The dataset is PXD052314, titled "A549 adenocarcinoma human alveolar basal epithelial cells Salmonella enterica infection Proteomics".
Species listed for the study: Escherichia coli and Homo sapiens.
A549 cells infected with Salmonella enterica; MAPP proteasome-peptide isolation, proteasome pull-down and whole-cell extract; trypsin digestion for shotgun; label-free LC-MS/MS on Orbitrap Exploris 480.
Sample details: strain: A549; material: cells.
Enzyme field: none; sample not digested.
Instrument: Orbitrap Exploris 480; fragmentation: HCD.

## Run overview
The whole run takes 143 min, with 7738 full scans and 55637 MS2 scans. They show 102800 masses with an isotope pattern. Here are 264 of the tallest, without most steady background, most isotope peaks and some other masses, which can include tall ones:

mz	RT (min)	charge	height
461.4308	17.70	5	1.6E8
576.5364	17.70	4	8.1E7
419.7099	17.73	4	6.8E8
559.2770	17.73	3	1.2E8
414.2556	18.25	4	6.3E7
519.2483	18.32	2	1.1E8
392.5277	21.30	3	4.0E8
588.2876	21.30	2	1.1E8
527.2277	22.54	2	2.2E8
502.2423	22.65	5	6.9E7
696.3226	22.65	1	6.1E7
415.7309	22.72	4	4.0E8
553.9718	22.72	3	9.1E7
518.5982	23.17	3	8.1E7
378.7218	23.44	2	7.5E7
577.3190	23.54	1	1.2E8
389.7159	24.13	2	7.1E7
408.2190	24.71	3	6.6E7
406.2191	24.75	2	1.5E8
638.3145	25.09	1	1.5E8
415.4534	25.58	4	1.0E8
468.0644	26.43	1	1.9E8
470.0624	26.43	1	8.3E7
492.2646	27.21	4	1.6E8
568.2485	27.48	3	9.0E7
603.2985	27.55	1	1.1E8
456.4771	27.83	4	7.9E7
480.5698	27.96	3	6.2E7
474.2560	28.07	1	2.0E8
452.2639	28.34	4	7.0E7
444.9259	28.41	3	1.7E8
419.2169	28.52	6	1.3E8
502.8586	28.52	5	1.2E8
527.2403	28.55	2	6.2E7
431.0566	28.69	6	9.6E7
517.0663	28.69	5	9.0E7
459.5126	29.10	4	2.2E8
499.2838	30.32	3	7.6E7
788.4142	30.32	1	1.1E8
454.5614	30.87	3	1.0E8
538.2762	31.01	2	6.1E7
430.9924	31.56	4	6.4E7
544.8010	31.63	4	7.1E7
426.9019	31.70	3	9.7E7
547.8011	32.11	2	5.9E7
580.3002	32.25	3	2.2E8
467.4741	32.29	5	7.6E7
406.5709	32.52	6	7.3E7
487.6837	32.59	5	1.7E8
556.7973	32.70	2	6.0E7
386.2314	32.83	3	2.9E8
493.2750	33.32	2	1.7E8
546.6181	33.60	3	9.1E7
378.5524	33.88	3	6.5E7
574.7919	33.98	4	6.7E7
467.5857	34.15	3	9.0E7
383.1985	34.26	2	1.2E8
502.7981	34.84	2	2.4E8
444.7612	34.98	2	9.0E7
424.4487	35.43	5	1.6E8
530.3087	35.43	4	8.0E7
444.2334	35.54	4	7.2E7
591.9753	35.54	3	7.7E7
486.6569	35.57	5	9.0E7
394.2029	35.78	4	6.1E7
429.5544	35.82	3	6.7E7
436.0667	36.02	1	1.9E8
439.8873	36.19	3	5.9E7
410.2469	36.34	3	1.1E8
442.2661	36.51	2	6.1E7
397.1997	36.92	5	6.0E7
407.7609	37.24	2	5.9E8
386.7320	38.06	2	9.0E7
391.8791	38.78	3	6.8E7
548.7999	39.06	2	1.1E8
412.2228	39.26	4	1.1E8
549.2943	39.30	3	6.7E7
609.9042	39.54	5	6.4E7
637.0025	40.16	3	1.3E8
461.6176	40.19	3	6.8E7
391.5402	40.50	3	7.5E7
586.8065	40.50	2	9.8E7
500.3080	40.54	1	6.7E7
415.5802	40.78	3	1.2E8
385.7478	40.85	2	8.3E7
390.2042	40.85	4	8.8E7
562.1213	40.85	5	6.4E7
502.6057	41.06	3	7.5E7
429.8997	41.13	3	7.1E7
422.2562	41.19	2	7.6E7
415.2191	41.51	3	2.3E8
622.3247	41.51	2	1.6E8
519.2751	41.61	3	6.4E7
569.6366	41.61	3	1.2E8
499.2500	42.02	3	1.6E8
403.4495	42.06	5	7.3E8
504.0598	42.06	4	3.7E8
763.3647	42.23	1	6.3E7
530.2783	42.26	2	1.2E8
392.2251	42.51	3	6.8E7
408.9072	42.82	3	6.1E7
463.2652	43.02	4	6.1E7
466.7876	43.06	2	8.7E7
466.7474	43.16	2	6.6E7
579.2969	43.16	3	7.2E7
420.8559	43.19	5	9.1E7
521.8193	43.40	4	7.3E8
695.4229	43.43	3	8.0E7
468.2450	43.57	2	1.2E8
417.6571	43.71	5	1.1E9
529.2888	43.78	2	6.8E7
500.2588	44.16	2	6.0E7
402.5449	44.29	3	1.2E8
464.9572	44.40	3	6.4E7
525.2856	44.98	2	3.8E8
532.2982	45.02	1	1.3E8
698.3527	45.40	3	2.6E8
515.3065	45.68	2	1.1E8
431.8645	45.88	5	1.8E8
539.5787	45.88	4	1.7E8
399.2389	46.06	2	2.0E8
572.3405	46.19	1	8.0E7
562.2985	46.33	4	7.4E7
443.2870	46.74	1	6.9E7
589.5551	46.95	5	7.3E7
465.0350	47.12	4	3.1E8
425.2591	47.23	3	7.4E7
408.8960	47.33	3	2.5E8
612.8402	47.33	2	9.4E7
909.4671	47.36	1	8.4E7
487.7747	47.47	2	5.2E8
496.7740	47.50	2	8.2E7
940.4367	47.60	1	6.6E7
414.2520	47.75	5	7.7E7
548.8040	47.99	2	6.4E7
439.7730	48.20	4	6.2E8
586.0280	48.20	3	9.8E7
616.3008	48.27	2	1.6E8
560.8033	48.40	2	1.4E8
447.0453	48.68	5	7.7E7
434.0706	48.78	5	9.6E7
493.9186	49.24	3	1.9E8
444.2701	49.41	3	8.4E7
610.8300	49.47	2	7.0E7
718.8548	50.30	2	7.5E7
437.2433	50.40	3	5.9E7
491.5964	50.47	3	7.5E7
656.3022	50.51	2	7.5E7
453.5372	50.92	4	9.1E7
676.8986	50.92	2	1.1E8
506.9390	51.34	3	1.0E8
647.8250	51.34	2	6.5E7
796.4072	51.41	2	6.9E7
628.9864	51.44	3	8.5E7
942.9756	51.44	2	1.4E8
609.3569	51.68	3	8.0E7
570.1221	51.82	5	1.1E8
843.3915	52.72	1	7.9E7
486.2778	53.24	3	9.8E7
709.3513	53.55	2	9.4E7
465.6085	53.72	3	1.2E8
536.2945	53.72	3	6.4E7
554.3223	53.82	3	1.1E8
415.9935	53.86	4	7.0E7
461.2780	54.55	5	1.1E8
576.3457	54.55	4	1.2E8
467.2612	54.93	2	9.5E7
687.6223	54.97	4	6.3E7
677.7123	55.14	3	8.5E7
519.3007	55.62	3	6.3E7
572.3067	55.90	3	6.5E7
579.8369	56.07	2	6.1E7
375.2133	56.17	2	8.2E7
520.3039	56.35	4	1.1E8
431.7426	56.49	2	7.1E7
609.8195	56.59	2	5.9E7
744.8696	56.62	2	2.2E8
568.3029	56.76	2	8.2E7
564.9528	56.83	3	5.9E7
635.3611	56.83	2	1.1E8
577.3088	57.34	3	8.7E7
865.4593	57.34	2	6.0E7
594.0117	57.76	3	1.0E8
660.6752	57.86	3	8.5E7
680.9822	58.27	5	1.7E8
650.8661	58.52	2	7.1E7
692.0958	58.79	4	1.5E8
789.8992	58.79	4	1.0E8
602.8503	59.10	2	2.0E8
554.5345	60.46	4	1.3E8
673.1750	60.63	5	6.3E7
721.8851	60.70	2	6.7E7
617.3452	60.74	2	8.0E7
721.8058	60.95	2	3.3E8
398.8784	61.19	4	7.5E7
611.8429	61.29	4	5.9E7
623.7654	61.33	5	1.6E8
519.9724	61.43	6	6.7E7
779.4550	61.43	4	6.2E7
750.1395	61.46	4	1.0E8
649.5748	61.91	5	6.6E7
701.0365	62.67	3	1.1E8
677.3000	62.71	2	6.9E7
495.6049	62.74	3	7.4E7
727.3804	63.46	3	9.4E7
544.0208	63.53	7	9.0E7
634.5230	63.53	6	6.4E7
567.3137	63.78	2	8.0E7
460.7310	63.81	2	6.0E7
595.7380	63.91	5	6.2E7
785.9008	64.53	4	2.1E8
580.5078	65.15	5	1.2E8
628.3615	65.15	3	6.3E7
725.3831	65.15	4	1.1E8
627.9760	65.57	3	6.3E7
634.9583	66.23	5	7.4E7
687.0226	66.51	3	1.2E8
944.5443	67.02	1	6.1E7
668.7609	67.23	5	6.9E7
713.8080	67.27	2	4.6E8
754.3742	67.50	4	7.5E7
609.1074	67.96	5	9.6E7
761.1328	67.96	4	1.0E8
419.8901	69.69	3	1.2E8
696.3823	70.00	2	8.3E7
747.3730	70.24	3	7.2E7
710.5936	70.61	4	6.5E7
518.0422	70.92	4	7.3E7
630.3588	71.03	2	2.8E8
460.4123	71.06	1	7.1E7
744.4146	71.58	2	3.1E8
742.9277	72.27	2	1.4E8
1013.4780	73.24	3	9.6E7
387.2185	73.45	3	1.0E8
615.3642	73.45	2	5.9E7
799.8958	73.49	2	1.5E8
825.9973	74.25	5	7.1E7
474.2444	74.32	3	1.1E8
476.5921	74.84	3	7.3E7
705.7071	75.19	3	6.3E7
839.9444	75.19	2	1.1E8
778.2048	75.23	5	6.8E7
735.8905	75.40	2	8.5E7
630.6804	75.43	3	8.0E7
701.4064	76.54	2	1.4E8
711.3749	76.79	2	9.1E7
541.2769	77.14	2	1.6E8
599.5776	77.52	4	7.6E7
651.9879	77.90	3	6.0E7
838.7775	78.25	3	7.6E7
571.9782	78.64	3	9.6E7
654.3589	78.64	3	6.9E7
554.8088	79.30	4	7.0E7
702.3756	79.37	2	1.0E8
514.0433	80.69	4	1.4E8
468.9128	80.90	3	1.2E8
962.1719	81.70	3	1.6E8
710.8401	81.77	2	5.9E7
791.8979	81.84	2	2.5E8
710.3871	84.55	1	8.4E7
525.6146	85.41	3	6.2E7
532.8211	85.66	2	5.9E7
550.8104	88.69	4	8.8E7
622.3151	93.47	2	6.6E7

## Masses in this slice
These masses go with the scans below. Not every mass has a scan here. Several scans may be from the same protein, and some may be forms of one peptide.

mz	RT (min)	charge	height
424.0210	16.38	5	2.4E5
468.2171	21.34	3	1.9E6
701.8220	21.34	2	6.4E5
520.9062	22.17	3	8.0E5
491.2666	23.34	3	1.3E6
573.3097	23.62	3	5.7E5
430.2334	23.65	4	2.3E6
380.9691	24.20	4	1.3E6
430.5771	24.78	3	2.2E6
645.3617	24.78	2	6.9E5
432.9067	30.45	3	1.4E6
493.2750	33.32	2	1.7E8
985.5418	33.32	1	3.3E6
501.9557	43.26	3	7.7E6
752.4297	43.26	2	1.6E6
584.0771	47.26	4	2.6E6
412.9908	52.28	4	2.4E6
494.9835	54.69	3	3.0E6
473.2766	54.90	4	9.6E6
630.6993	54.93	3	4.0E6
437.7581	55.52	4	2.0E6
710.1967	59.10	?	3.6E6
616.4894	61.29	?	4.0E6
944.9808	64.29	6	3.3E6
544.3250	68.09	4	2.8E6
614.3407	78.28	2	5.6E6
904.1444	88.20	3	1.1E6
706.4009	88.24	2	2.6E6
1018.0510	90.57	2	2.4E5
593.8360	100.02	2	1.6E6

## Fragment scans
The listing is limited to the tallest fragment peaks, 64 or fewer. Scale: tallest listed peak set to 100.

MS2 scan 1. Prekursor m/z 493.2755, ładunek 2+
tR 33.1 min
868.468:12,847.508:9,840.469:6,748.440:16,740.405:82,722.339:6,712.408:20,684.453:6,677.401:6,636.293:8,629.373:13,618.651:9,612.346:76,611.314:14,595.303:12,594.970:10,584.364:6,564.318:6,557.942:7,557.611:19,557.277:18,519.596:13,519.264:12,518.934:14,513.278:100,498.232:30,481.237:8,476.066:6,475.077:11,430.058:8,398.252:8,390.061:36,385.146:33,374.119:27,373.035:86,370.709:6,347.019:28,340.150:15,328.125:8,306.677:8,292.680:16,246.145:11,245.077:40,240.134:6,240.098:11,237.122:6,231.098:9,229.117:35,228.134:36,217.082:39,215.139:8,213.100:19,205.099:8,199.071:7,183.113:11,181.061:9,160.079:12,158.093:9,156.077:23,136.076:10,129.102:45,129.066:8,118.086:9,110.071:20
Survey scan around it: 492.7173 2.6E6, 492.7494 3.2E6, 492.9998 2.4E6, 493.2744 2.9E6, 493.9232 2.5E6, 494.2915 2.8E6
Peak labels: 118.086 (y1); 228.134 (y2-18); 229.117 (b2); 246.145 (y2); 306.677 (y5-17(2+)); 340.150 (b3-17); 370.709 (b6(2+)); 398.252 (int LQR); 513.278 (b4); 612.346 (y5-17); 629.373 (y5); 712.408 (a6); 740.405 (b6); 840.469 (a7); 868.468 (b7)
Peptide call: DLQRLNQV
Estimated confidence: 90%
Could also be: ARGIDVQQV (confidence 10%)
More than one peptide fits the precursor and some of the fragments.
Source protein: Methyl-accepting chemotaxis protein IV (tap, Q8XCF7, Escherichia coli)

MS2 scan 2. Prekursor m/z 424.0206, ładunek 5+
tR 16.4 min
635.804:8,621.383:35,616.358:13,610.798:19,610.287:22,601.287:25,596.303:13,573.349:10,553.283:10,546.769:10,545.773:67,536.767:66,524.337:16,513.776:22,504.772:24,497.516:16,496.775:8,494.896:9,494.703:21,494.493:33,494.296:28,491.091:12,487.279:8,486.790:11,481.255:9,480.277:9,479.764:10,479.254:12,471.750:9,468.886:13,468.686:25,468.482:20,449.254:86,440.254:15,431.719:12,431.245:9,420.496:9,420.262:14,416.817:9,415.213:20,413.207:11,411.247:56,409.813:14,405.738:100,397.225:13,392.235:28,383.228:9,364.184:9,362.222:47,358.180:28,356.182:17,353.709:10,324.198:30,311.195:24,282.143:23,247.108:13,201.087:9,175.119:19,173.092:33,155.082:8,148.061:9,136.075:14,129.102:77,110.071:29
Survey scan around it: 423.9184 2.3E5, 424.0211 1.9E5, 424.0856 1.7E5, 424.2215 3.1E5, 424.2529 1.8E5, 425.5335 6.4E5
Peak labels: 110.071 (imm H); 175.119 (y1); 353.709 (y6-17(2+)); 362.222 (y6(2+)); 364.184 (b9(3+)); 397.225 (y7-17(2+)); 405.738 (y7(2+)); 411.247 (y3); 431.719 (b7(2+)); 440.254 (y8-18(2+)); 449.254 (y8(2+)); 479.254 (b8-18(2+)); 504.772 (y9-18(2+)); 513.776 (y9(2+)); 536.767 (b9-18(2+)); 545.773 (b9(2+)); 601.287 (b10-18(2+))
Peptide call: EHRAPRDLDESSGVRHVR
Estimated confidence: 90%
Source protein: E3 ubiquitin-protein ligase KCMF1 (KCMF1, Q9P0J7)

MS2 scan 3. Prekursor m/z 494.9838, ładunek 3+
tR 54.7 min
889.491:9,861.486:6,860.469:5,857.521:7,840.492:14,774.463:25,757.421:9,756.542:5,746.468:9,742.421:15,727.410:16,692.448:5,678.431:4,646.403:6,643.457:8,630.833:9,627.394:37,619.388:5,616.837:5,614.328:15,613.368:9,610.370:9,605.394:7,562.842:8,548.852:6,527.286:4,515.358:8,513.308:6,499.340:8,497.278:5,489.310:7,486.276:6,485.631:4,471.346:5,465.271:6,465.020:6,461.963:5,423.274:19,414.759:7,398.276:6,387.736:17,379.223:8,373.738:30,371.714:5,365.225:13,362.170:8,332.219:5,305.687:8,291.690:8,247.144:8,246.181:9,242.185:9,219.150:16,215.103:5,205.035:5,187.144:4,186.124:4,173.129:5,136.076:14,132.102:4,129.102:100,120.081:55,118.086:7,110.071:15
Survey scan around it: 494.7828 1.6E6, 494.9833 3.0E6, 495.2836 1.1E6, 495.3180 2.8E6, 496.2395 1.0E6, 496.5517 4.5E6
Peak labels: 118.086 (y1); 186.124 (b2); 246.181 (y2); 489.310 (p-17(3+)); 513.308 (b12(2+)); 515.358 (y5); 527.286 (b7); 562.842 (b13(2+)); 610.370 (b14-18(2+)); 614.328 (b8); 619.388 (b14(2+)); 643.457 (y6); 727.410 (b9); 756.542 (y7); 840.492 (b10)
Peptide call: KGGVAGGSILKGVLKV
Estimated confidence: 99%
Source protein: Eukaryotic translation initiation factor 2 subunit 3B (EIF2S3B, Q2VIR3) (or a close relative)

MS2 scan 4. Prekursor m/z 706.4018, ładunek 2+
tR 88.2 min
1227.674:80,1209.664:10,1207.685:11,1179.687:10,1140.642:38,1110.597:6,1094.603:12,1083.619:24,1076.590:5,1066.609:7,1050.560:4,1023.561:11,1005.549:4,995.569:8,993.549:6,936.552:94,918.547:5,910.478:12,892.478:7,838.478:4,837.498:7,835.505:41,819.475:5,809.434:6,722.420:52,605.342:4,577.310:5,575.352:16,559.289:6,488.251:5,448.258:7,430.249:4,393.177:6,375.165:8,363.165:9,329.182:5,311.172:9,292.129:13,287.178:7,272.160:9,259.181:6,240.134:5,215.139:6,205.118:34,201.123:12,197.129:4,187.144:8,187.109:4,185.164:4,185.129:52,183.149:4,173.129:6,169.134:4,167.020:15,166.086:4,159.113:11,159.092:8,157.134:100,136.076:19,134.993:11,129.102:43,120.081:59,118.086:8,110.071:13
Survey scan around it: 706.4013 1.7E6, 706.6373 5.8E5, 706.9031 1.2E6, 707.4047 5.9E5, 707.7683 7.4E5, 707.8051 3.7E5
Peak labels: 118.086 (y1); 120.081 (imm F); 157.134 (a2); 173.129 (int LS-28); 185.129 (b2); 187.109 (y2-18); 187.144 (int TI-28); 197.129 (int TI-18); 201.123 (int LS); 205.118 (y2); 215.139 (int TI); 272.160 (b3); 292.129 (int SGF); 311.172 (b4-18); 329.182 (b4); 393.177 (int SGFT); 559.289 (b6-18); 575.352 (y5); 605.342 (y11-18(2+)); 722.420 (y6); 835.505 (y7); 918.547 (y8-18); 936.552 (y8); 993.549 (b9); 1066.609 (a10); 1076.590 (b10-18); 1083.619 (y9); 1094.603 (b10); 1140.642 (y10); 1179.687 (a11); 1207.685 (b11); 1209.664 (y11-18); 1227.674 (y11)
Peptide call: ALSGFTIFRTISV
Estimated confidence: 99%
Source protein: Glutamate-rich WD repeat-containing protein 1 (GRWD1, Q9BQ67)

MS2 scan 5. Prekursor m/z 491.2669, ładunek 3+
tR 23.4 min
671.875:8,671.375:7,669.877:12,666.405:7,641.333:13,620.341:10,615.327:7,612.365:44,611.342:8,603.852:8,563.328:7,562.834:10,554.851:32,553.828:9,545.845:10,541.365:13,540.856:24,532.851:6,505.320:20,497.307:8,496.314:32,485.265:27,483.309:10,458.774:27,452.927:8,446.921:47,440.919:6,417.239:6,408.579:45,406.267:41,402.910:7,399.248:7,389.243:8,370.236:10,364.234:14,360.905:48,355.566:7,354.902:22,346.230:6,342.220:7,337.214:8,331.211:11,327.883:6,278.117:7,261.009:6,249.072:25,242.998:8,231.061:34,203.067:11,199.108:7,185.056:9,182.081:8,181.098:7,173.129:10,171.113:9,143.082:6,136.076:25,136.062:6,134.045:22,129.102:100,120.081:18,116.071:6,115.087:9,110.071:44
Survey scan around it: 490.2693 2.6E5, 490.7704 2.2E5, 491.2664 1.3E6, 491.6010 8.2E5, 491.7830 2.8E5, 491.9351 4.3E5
Peak labels: 134.045 (y1); 231.061 (y2-18); 249.072 (y2); 342.220 (b6(2+)); 370.236 (b3); 406.267 (b7(2+)); 485.265 (p-18(3+)); 496.314 (b9-18(2+)); 505.320 (b9(2+)); 545.845 (b10-18(2+)); 554.851 (b10(2+)); 603.852 (b11-17(2+)); 612.365 (b11(2+)); 666.405 (b6-17); 669.877 (b12(2+))
Peptide call: RRGVTIKPTVDDD
Estimated confidence: 99%
Source protein: Eukaryotic translation initiation factor 2 subunit 3B (EIF2S3B, Q2VIR3) (or a close relative)

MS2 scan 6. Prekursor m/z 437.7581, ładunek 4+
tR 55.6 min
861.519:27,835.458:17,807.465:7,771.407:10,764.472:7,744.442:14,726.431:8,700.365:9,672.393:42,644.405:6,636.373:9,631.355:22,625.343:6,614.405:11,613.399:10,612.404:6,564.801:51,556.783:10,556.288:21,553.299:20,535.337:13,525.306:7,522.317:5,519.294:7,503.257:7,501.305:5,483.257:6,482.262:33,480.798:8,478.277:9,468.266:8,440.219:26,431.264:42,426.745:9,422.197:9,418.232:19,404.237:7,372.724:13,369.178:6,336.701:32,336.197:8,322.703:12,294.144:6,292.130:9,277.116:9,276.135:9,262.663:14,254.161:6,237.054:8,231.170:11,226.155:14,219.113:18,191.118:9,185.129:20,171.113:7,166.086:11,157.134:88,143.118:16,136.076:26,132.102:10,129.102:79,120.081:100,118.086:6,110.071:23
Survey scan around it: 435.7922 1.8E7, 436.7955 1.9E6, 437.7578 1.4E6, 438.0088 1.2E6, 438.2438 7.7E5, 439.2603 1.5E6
Peak labels: 118.086 (y1); 120.081 (imm F); 136.076 (imm Y); 231.170 (y2); 369.178 (b3-17); 431.264 (y7(2+)); 440.219 (b4-17); 480.798 (y8(2+)); 519.294 (int NYKL); 553.299 (b5-17); 631.355 (int PKNYK); 636.373 (y5); 700.365 (b6-17); 744.442 (int PKNYKL); 764.472 (y6); 771.407 (b7-17); 807.465 (b14-17(2+)); 861.519 (y7)
Peptide call: QEKALFAVPKNYKLV
Estimated confidence: 90%
Source protein: Cleavage and polyadenylation specificity factor subunit 5 (NUDT21, O43809)

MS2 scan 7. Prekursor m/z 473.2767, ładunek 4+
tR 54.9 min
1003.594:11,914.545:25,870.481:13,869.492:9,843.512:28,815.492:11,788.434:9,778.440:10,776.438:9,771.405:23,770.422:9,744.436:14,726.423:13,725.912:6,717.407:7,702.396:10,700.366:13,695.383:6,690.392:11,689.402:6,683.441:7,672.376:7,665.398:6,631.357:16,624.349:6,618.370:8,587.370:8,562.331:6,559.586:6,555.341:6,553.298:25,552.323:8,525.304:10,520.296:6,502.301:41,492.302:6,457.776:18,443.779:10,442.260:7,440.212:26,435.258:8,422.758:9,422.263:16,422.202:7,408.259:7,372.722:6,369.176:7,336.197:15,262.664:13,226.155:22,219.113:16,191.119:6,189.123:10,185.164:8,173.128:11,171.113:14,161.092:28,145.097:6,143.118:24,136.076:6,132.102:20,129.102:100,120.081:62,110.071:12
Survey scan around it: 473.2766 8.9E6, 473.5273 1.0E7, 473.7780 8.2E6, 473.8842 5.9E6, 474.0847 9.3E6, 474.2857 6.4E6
Relative to scan 6, the neutral mass is about 142.07 Da heavier. Moved by the same mass, divided by the ion's charge: that scan's y5 to 778.440 (y7 here), y7 to 1003.594 (y9 here), y7(2+) to 502.301 (y9(2+) here).
Peak labels: 120.081 (imm F); 136.076 (imm Y); 161.092 (y2); 369.176 (b3-17); 440.212 (b4-17); 502.301 (y9(2+)); 552.323 (b5-18); 553.298 (b5-17); 631.357 (int PKNYK); 689.402 (a6); 695.383 (b12(2+)); 700.366 (b6-17); 717.407 (b6); 744.436 (y14-17(2+)); 770.422 (b7-18); 771.405 (b7-17); 778.440 (y7); 788.434 (b7); 869.492 (b8-18); 870.481 (b8-17); 1003.594 (y9)
Peptide call: QEKALFAVPKNYKLVAA
Estimated confidence: 90%
Source protein: Cleavage and polyadenylation specificity factor subunit 5 (NUDT21, O43809)

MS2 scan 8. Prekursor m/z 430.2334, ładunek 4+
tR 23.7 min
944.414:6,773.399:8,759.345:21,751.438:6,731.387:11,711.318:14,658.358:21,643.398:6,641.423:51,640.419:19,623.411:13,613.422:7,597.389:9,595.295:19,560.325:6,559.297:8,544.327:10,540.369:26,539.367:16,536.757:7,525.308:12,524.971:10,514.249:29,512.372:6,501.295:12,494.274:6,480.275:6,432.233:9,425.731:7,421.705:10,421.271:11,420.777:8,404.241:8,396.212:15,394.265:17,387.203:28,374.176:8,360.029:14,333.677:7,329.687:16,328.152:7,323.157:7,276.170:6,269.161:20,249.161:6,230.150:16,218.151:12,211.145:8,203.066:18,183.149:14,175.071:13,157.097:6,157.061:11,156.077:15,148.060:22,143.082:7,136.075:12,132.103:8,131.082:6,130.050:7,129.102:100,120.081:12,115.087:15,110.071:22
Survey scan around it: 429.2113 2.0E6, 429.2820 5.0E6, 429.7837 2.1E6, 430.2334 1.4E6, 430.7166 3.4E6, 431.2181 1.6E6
Peak labels: 110.071 (imm H); 120.081 (imm F); 156.077 (y1); 387.203 (b7-18(2+)); 396.212 (b7(2+)); 404.241 (a3); 425.731 (p-18(4+)); 432.233 (b3); 494.274 (b9(2+)); 559.297 (y4); 560.325 (b4); 731.387 (y6); 773.399 (b7-18)
Peptide call: RQFKSGSPVATFKQH
Estimated confidence: 90%
Source protein: Glutamate-rich WD repeat-containing protein 1 (GRWD1, Q9BQ67)

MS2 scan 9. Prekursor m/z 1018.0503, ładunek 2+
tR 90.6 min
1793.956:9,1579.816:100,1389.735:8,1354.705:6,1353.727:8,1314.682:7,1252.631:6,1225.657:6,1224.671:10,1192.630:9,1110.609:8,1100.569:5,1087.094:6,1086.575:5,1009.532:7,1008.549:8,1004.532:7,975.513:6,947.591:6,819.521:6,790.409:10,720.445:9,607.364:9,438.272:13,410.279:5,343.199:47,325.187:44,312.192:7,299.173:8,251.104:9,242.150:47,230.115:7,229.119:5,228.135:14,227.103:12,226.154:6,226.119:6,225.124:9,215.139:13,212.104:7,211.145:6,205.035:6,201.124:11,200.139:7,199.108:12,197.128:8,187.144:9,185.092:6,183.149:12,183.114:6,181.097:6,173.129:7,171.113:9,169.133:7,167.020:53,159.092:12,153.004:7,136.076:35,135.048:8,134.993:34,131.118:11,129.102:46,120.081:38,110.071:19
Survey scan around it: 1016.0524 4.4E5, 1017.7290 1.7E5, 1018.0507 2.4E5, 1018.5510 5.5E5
Peak labels: 120.081 (imm F); 136.076 (imm Y); 183.149 (int LP-28); 187.144 (int TL-28); 197.128 (int TL-18); 199.108 (int PE-28); 200.139 (int QV-28); 211.145 (int LP); 212.104 (int QT-18); 215.139 (int TL); 225.124 (b2-17); 227.103 (int PE); 228.135 (int QV); 230.115 (int QT); 242.150 (b2); 312.192 (int TLP); 325.187 (b3-18); 343.199 (b3); 438.272 (b4-18); 607.364 (y5); 720.445 (y6); 790.409 (y13(2+)); 819.521 (y7); 1009.532 (p-17(2+)); 1110.609 (y9); 1224.671 (y10); 1353.727 (y11); 1579.816 (y13); 1793.956 (y15)
Peptide call: LQTLPEENYQVLRFLTA
Estimated confidence: 99%
Source protein: Rho GTPase-activating protein 1 (ARHGAP1, Q07960)

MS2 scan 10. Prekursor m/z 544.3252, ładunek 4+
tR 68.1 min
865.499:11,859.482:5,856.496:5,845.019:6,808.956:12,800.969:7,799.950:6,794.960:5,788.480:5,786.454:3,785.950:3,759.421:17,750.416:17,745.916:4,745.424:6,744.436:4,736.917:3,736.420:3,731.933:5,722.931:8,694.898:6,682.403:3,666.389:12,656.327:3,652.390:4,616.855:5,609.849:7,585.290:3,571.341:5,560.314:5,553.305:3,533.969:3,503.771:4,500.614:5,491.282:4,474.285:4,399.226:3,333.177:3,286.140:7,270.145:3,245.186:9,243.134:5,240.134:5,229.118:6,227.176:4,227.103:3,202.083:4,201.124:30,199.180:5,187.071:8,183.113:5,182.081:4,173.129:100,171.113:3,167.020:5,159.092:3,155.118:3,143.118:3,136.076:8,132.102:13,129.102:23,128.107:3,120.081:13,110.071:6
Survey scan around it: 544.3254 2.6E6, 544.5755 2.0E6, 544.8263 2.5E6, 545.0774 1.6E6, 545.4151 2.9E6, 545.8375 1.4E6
Peak labels: 110.071 (imm H); 132.102 (y1); 173.129 (a2); 183.113 (b2-18); 201.124 (b2); 227.176 (y2-18); 245.186 (y2); 286.140 (int VEG); 399.226 (int EGVL); 682.403 (y11(2+)); 722.931 (y12-18(2+)); 731.933 (y12(2+)); 788.480 (y13(2+)); 845.019 (y14(2+)); 859.482 (b15(2+))
Peptide call: TVEGVLIVHEHRLPHVLLL
Estimated confidence: 90%
Source protein: Cleavage and polyadenylation specificity factor subunit 5 (NUDT21, O43809)

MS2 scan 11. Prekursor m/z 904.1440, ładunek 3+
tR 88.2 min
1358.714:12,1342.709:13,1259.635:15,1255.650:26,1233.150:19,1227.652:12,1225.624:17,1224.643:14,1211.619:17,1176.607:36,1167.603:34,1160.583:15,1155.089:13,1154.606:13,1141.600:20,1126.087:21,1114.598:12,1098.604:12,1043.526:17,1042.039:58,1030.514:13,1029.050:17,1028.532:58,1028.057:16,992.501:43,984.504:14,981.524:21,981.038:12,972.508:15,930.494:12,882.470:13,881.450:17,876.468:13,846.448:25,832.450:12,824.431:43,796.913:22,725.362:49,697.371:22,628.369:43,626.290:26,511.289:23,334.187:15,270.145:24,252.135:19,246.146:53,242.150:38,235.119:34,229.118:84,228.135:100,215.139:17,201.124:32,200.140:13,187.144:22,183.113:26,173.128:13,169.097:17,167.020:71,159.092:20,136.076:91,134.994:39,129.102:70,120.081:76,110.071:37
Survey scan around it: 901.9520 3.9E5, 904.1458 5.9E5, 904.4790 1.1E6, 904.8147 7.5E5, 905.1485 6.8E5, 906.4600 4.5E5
Peak labels: 110.071 (imm H); 120.081 (imm F); 136.076 (imm Y); 169.097 (int PA); 187.144 (int TL-28); 201.124 (a2); 215.139 (int TL); 228.135 (y2-18); 229.118 (b2); 235.119 (int PH); 242.150 (int LQ); 246.146 (y2); 252.135 (int PAT-18); 270.145 (int PAT); 334.187 (int PHV); 511.289 (int PATLQ); 626.290 (b5); 628.369 (y6); 697.371 (a6); 725.362 (b6); 824.431 (b7); 881.450 (b8); 992.501 (b17(2+)); 1028.532 (b9); 1042.039 (b18(2+)); 1126.087 (b20(2+)); 1141.600 (b10); 1167.603 (b21-18(2+)); 1176.607 (b21(2+)); 1224.643 (b22-17(2+)); 1227.652 (y11); 1233.150 (b22(2+)); 1255.650 (b11); 1342.709 (y12)
Peptide call: DLYPHVVGFLNIDESQRVPATLQV
Estimated confidence: 99%
Source protein: Rho GTPase-activating protein 1 (ARHGAP1, Q07960)

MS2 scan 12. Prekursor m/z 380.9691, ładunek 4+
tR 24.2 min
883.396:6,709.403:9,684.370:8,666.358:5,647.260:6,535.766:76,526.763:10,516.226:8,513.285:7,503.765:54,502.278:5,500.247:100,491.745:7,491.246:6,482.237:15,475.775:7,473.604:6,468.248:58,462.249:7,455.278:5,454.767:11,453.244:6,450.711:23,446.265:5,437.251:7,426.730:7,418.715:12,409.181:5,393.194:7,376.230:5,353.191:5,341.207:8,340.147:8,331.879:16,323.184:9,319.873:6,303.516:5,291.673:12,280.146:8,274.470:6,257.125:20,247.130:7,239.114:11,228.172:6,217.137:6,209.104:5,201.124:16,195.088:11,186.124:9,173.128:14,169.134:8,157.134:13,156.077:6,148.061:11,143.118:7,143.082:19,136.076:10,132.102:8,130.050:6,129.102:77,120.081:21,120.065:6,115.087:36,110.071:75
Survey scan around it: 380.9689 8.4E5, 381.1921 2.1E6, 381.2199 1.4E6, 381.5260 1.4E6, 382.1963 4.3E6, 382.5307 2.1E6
Peak labels: 110.071 (imm H); 120.065 (y1); 195.088 (b2); 239.114 (y2-18); 247.130 (b5-18(2+)); 257.125 (y2); 303.516 (b9(3+)); 323.184 (b3); 341.207 (b10(3+)); 393.194 (b4-17); 454.767 (b9(2+)); 482.237 (y5-18); 500.247 (y5); 666.358 (y7-18); 684.370 (y7); 709.403 (b7)
Peptide call: HGKSTVVKAISGVHT
Estimated confidence: 99%
Source protein: Eukaryotic translation initiation factor 2 subunit 3B (EIF2S3B, Q2VIR3) (or a close relative)

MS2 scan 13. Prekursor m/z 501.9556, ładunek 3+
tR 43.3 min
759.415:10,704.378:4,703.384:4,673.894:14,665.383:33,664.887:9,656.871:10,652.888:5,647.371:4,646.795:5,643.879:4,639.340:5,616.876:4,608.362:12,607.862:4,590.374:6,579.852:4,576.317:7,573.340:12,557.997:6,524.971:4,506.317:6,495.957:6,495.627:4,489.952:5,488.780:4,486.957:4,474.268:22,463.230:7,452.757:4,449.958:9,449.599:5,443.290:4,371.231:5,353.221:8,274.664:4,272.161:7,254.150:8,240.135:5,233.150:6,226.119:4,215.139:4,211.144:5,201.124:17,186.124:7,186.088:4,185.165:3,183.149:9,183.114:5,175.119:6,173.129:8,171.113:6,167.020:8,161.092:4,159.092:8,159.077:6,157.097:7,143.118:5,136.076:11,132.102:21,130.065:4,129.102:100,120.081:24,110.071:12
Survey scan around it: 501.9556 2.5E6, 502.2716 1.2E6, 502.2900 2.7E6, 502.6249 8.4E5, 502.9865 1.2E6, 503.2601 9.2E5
Peak labels: 132.102 (y1); 136.076 (imm Y); 215.139 (y2-18); 233.150 (y2); 443.290 (y4); 463.230 (b4); 495.957 (p-18(3+)); 576.317 (b5); 704.378 (b6)
Peptide call: GNKYIQQTKPLTL
Estimated confidence: 90%
Source protein: Cleavage and polyadenylation specificity factor subunit 5 (NUDT21, O43809)

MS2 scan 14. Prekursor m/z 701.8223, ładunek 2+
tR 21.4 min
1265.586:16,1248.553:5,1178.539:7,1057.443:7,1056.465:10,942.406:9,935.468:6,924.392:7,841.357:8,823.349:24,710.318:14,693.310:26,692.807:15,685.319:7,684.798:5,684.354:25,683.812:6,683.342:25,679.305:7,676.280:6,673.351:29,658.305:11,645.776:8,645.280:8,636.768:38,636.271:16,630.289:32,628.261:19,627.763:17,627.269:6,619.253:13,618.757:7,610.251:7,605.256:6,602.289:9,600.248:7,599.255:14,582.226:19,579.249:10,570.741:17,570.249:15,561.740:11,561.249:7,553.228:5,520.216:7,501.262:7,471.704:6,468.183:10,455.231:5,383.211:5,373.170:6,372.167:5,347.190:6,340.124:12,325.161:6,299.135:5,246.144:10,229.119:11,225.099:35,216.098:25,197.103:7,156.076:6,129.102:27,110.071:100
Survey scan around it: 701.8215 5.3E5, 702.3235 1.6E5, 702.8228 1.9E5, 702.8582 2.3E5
Peak labels: 110.071 (imm H); 197.103 (a2); 216.098 (int TN); 225.099 (b2); 229.119 (y2-17); 246.144 (y2); 340.124 (b3); 347.190 (y3); 468.183 (b4); 471.704 (b8(2+)); 520.216 (b9-17(2+)); 570.249 (b10-18(2+)); 570.741 (b10-17(2+)); 579.249 (b10(2+)); 582.226 (b5); 627.269 (b11-18(2+)); 627.763 (b11-17(2+)); 628.261 (b11-17(2+) isotope); 636.271 (b11(2+)); 692.807 (p-18(2+)); 693.310 (p-17(2+)); 710.318 (b6); 823.349 (b7-18); 841.357 (b7); 924.392 (b8-18); 935.468 (y8); 942.406 (b8); 1056.465 (b9); 1178.539 (y10); 1248.553 (y11-17); 1265.586 (y11)
Peptide call: HSDQNKMTNTNL
Estimated confidence: 99%
Source protein: Rho GTPase-activating protein 1 (ARHGAP1, Q07960)

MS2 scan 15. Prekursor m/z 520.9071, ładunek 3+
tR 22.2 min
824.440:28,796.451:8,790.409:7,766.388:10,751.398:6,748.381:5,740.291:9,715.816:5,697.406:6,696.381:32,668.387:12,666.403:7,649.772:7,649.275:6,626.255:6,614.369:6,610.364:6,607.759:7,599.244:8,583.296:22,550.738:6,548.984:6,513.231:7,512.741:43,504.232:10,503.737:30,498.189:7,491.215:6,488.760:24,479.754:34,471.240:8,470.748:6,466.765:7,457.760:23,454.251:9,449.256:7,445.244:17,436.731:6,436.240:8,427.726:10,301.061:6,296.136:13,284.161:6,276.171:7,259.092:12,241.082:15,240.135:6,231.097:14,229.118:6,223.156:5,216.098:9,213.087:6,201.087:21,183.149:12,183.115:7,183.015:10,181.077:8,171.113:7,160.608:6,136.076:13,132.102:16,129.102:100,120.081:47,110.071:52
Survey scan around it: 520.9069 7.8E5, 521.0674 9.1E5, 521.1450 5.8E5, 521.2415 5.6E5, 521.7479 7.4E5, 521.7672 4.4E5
Compared with scan 14, this peptide measures about 158.07 Da heavier. Moved by the same mass, divided by the ion's charge: that scan's b3 to 498.189 (b5 here), b4 to 626.255 (b6 here), b5 to 740.291 (b7 here), b8(2+) to 550.738 (b10(2+) here).
Peak labels: 110.071 (imm H); 132.102 (y1); 229.118 (y2-17); 296.136 (b3); 491.215 (b9-18(2+)); 498.189 (b5); 550.738 (b10(2+)); 599.244 (b11-17(2+)); 607.759 (b11(2+)); 626.255 (b6); 649.275 (b12-18(2+)); 649.772 (b12-17(2+)); 740.291 (b7)
Peptide call: SAHSDQNKMTNTNL
Estimated confidence: 99%
Source protein: Rho GTPase-activating protein 1 (ARHGAP1, Q07960)

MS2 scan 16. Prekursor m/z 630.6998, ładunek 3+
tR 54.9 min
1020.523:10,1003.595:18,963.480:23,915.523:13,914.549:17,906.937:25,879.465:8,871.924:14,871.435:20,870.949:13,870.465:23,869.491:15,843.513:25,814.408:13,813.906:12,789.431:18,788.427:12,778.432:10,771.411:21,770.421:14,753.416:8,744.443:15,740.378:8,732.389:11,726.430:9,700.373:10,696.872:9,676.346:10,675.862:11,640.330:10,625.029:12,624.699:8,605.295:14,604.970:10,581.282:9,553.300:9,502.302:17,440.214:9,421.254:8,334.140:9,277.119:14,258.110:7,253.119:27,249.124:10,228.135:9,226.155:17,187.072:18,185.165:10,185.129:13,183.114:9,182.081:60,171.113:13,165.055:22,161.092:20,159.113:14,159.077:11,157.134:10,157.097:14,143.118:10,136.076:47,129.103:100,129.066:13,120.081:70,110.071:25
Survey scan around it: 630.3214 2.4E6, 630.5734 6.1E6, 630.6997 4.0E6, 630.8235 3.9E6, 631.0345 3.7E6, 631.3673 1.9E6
Same neutral mass as scan 7, at another charge and at about the same time. Shared peaks include scan 7's b7, y2, y9 and y9(2+).
Peak labels: 120.081 (imm F); 136.076 (imm Y); 161.092 (y2); 258.110 (b2); 440.214 (b4-17); 502.302 (y9(2+)); 553.300 (b5-17); 624.699 (p-18(3+)); 625.029 (p-17(3+)); 700.373 (b6-17); 744.443 (y14-17(2+)); 770.421 (b7-18); 771.411 (b7-17); 788.427 (b7); 869.491 (b8-18); 870.465 (b8-17); 1003.595 (y9)
Peptide call: QEKALFAVPKNYKLVAA
Estimated confidence: 90%
Source protein: Cleavage and polyadenylation specificity factor subunit 5 (NUDT21, O43809)

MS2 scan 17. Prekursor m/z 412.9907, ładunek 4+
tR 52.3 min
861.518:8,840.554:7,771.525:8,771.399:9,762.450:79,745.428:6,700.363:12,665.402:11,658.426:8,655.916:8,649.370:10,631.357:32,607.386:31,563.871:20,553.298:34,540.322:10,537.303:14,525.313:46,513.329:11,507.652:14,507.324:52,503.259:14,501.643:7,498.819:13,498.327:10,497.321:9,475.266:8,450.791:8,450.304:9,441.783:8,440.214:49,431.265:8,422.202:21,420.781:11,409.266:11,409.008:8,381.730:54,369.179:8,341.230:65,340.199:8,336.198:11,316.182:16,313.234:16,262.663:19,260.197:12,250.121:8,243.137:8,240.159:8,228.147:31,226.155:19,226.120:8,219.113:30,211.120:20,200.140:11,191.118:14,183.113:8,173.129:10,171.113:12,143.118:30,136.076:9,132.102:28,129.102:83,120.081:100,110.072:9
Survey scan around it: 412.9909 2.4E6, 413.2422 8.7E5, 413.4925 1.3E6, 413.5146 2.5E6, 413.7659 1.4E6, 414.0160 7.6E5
Relative to scan 6, the neutral mass is about 99.07 Da lighter. Shifted by that mass, divided by the ion's charge: scan 6's y2 to 132.102 (y1 here), y5 to 537.303 (y4 here), y6 to 665.402 (y5 here), y7 to 762.450 (y6 here), y7(2+) to 381.730 (y6(2+) here).
Peak labels: 120.081 (imm F); 132.102 (y1); 136.076 (imm Y); 260.197 (y2); 340.199 (int PKN); 369.179 (b3-17); 381.730 (y6(2+)); 431.265 (y7(2+)); 440.214 (b4-17); 503.259 (int PKNY); 537.303 (y4); 540.322 (y9(2+)); 553.298 (b5-17); 631.357 (int PKNYK); 665.402 (y5); 700.363 (b6-17); 745.428 (y6-17); 762.450 (y6); 771.399 (b7-17); 861.518 (y7)
Peptide call: QEKALFAVPKNYKL
Estimated confidence: 99%
Source protein: Cleavage and polyadenylation specificity factor subunit 5 (NUDT21, O43809)

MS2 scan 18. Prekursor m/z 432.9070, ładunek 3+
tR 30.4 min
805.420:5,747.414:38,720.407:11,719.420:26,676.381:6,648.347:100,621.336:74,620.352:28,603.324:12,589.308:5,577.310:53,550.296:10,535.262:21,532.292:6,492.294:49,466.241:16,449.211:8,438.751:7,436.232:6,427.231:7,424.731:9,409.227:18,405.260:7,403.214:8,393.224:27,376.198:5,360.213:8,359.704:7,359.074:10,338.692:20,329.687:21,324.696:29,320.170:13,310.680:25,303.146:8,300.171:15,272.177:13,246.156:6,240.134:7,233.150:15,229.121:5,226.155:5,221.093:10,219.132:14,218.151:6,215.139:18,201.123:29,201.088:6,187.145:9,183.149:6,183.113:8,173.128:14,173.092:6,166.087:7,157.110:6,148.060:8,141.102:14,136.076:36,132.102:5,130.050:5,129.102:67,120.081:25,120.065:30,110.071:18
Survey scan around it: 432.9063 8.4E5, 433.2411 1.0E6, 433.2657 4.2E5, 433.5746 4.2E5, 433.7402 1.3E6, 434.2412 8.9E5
Peak labels: 120.081 (imm F); 136.076 (imm Y); 246.156 (y2); 303.146 (b2-17); 320.170 (b2); 329.687 (b5-18(2+)); 338.692 (b5(2+)); 376.198 (y3-17); 393.224 (y3); 403.214 (b6(2+)); 427.231 (p-17(3+)); 449.211 (b3); 492.294 (y4); 532.292 (int EVFR); 577.310 (b4); 603.324 (y5-18); 621.336 (y5); 676.381 (b5); 720.407 (y6); 805.420 (b6)
Peptide call: YREKVEVFRA
Estimated confidence: 99%
Source protein: Intraflagellar transport protein 27 homolog (IFT27, Q9BW83)

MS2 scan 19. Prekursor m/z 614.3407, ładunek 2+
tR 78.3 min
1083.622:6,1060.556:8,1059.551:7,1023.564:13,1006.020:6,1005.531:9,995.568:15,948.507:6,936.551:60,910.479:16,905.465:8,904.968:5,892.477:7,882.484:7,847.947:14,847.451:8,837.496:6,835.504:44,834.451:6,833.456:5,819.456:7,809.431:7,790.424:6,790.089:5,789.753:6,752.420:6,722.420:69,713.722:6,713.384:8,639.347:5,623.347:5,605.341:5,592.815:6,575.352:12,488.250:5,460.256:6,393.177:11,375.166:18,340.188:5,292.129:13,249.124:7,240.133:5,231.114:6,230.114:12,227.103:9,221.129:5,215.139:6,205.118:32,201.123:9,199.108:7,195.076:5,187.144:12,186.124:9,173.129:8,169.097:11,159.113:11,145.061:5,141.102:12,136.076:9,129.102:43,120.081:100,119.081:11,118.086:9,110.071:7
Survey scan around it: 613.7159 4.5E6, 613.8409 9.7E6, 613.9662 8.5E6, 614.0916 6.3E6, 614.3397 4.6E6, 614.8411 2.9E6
Compared with scan 4, the neutral mass is about 184.12 Da lighter. Recurring here: that scan's y1, y2, y5, y6, y7, y8 and y9. Shifted by that mass: that scan's b4 to 145.061 (b2 here), b9 to 809.431 (b7 here), b10 to 910.479 (b8 here), b11 to 1023.564 (b9 here).
Peak labels: 118.086 (y1); 120.081 (imm F); 145.061 (b2); 173.129 (int IS-28); 187.144 (int TI-28); 201.123 (int IS); 205.118 (y2); 215.139 (int TI); 221.129 (int FT-28); 231.114 (int FT-18); 249.124 (int FT); 292.129 (b3); 375.166 (b4-18); 393.177 (b4); 488.250 (b5-18); 575.352 (y5); 605.341 (p-18(2+)); 722.420 (y6); 809.431 (b7); 835.504 (y7); 882.484 (a8); 892.477 (b8-18); 910.479 (b8); 936.551 (y8); 995.568 (a9); 1023.564 (b9); 1083.622 (y9)
Peptide call: SGFTIFRTISV
Estimated confidence: 99%
Source protein: Glutamate-rich WD repeat-containing protein 1 (GRWD1, Q9BQ67)

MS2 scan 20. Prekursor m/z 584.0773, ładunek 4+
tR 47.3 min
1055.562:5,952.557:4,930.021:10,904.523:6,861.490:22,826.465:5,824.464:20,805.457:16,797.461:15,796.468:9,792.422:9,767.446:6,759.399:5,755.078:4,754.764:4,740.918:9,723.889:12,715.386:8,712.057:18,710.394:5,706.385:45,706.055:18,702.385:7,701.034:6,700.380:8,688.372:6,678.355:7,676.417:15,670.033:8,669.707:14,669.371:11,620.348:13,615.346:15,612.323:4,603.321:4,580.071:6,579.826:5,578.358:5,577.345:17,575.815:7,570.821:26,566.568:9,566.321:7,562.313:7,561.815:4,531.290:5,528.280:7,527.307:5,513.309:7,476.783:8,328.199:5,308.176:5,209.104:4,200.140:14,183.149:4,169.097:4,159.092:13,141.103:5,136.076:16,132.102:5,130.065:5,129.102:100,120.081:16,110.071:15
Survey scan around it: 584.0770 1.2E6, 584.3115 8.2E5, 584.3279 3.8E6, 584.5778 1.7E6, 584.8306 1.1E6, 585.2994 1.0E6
Peak labels: 110.071 (imm H); 120.081 (imm F); 136.076 (imm Y); 200.140 (b2); 328.199 (b3); 566.321 (y18(4+)); 566.568 (y18(4+) isotope); 577.345 (y5); 579.826 (p-17(4+)); 580.071 (p-17(4+) isotope); 612.323 (b5); 620.348 (y15(3+)); 669.371 (y16(3+)); 669.707 (y16(3+) isotope); 676.417 (y6); 706.385 (b11-18(2+)); 712.057 (y17(3+)); 715.386 (b11(2+)); 740.918 (y12(2+)); 797.461 (y13(2+)); 805.457 (y7); 861.490 (y14(2+)); 904.523 (y8); 930.021 (y15(2+))
Peptide call: AKQFHQLYREKVEVFRALA
Estimated confidence: 99%
Source protein: Intraflagellar transport protein 27 homolog (IFT27, Q9BW83)

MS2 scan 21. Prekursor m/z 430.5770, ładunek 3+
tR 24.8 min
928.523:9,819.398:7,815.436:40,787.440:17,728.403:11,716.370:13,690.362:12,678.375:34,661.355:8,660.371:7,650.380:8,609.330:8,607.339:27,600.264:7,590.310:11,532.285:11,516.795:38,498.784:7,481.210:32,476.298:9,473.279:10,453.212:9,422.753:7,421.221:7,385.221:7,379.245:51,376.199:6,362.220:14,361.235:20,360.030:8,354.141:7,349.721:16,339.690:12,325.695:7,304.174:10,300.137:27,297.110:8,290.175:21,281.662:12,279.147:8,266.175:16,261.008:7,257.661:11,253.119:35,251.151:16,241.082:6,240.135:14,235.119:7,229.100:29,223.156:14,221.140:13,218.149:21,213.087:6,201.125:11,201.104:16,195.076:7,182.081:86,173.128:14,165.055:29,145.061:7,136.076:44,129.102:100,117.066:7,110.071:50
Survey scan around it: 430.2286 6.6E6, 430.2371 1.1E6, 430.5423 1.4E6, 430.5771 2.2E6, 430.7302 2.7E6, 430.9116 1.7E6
Peak labels: 117.066 (a2); 145.061 (b2); 201.125 (y2-17); 218.149 (y2); 240.135 (b3-18); 422.753 (y9(2+)); 473.279 (y10(2+)); 516.795 (y11(2+)); 716.370 (b8); 787.440 (a9); 815.436 (b9); 928.523 (y10-17)
Peptide call: GSLSTGGRVSAVKA
Estimated confidence: 98%
Source protein: Eukaryotic translation initiation factor 2 subunit 3B (EIF2S3B, Q2VIR3) (or a close relative)

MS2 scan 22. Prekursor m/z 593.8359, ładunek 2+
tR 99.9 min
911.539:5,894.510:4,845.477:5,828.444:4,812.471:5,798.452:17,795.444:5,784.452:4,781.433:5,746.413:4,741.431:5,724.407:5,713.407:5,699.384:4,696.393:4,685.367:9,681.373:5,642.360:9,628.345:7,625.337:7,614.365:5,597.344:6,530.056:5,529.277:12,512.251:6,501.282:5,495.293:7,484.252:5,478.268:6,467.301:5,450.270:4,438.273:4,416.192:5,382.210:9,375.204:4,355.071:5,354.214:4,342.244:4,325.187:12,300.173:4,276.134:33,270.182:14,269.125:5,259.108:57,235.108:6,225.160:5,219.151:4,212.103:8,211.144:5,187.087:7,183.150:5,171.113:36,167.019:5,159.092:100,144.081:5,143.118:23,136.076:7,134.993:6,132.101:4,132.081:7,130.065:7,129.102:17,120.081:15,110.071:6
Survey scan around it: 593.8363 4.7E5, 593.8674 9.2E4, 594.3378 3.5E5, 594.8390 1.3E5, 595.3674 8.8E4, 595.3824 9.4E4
Peak labels: 120.081 (imm F); 143.118 (a2); 159.092 (imm W); 171.113 (b2); 212.103 (int PN); 269.125 (int GPN); 270.182 (b3); 276.134 (y2); 300.173 (int LW); 325.187 (int PNL); 382.210 (int GPNL); 416.192 (int FGPN); 438.273 (int PNLL); 685.367 (b7); 781.433 (b8-17); 798.452 (b8); 894.510 (b9-17); 911.539 (b9)
Peptide call: AVVFGPNLLWA
Estimated confidence: 99%
Source protein: Rho GTPase-activating protein 1 (ARHGAP1, Q07960)

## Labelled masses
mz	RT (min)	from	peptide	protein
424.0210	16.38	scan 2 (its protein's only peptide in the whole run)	EHRAPRDLDESSGVRHVR	KCMF1 (rests on one peptide)
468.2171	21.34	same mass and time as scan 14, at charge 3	HSDQNKMTNTNL	ARHGAP1
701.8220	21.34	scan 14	HSDQNKMTNTNL	ARHGAP1
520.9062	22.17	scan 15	SAHSDQNKMTNTNL	ARHGAP1
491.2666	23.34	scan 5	RRGVTIKPTVDDD	EIF2S3B (or a close relative)
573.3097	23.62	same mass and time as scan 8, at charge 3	RQFKSGSPVATFKQH	GRWD1
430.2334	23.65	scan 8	RQFKSGSPVATFKQH	GRWD1
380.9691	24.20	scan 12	HGKSTVVKAISGVHT	EIF2S3B (or a close relative)
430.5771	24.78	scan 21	GSLSTGGRVSAVKA	EIF2S3B (or a close relative)
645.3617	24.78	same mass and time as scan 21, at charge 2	GSLSTGGRVSAVKA	EIF2S3B (or a close relative)
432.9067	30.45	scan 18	YREKVEVFRA	IFT27
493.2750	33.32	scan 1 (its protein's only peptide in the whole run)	DLQRLNQV	tap (rests on one peptide)
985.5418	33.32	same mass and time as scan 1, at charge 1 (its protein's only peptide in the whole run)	DLQRLNQV	tap (rests on one peptide)
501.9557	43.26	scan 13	GNKYIQQTKPLTL	NUDT21
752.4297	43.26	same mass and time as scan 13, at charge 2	GNKYIQQTKPLTL	NUDT21
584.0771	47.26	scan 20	AKQFHQLYREKVEVFRALA	IFT27
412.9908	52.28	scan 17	QEKALFAVPKNYKL	NUDT21
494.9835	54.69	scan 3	KGGVAGGSILKGVLKV	EIF2S3B (or a close relative)
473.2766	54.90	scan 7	QEKALFAVPKNYKLVAA	NUDT21
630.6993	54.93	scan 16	QEKALFAVPKNYKLVAA	NUDT21
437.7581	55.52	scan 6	QEKALFAVPKNYKLV	NUDT21
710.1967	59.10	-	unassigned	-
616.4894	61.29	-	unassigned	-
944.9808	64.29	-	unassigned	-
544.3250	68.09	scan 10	TVEGVLIVHEHRLPHVLLL	NUDT21
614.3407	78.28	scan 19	SGFTIFRTISV	GRWD1
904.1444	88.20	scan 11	DLYPHVVGFLNIDESQRVPATLQV	ARHGAP1
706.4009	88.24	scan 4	ALSGFTIFRTISV	GRWD1
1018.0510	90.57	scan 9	LQTLPEENYQVLRFLTA	ARHGAP1
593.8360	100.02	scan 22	AVVFGPNLLWA	ARHGAP1

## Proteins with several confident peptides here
- Scans 3, 5, 12 and 21: 4 peptides of Eukaryotic translation initiation factor 2 subunit 3B (EIF2S3B, Q2VIR3). These scans cover residues 52-66, 275-290, 409-422 and 460-472 of its 472 residues. Each could also come from a close relative.
- Scans 4, 8 and 19: 3 peptides of Glutamate-rich WD repeat-containing protein 1 (GRWD1, Q9BQ67). These scans cover residues 338-352 and 434-446 of its 446 residues.
- Scans 6, 7, 10, 13, 16 and 17: 5 peptides of Cleavage and polyadenylation specificity factor subunit 5 (NUDT21, O43809). These scans cover residues 21-33, 79-97 and 180-196 of its 227 residues.
- Scans 9, 11, 14, 15 and 22: 5 peptides of Rho GTPase-activating protein 1 (ARHGAP1, Q07960). These scans cover residues 333-373 and 379-403 of its 439 residues.
- Scans 18 and 20: 2 peptides of Intraflagellar transport protein 27 homolog (IFT27, Q9BW83). These scans cover residues 168-186 of its 186 residues.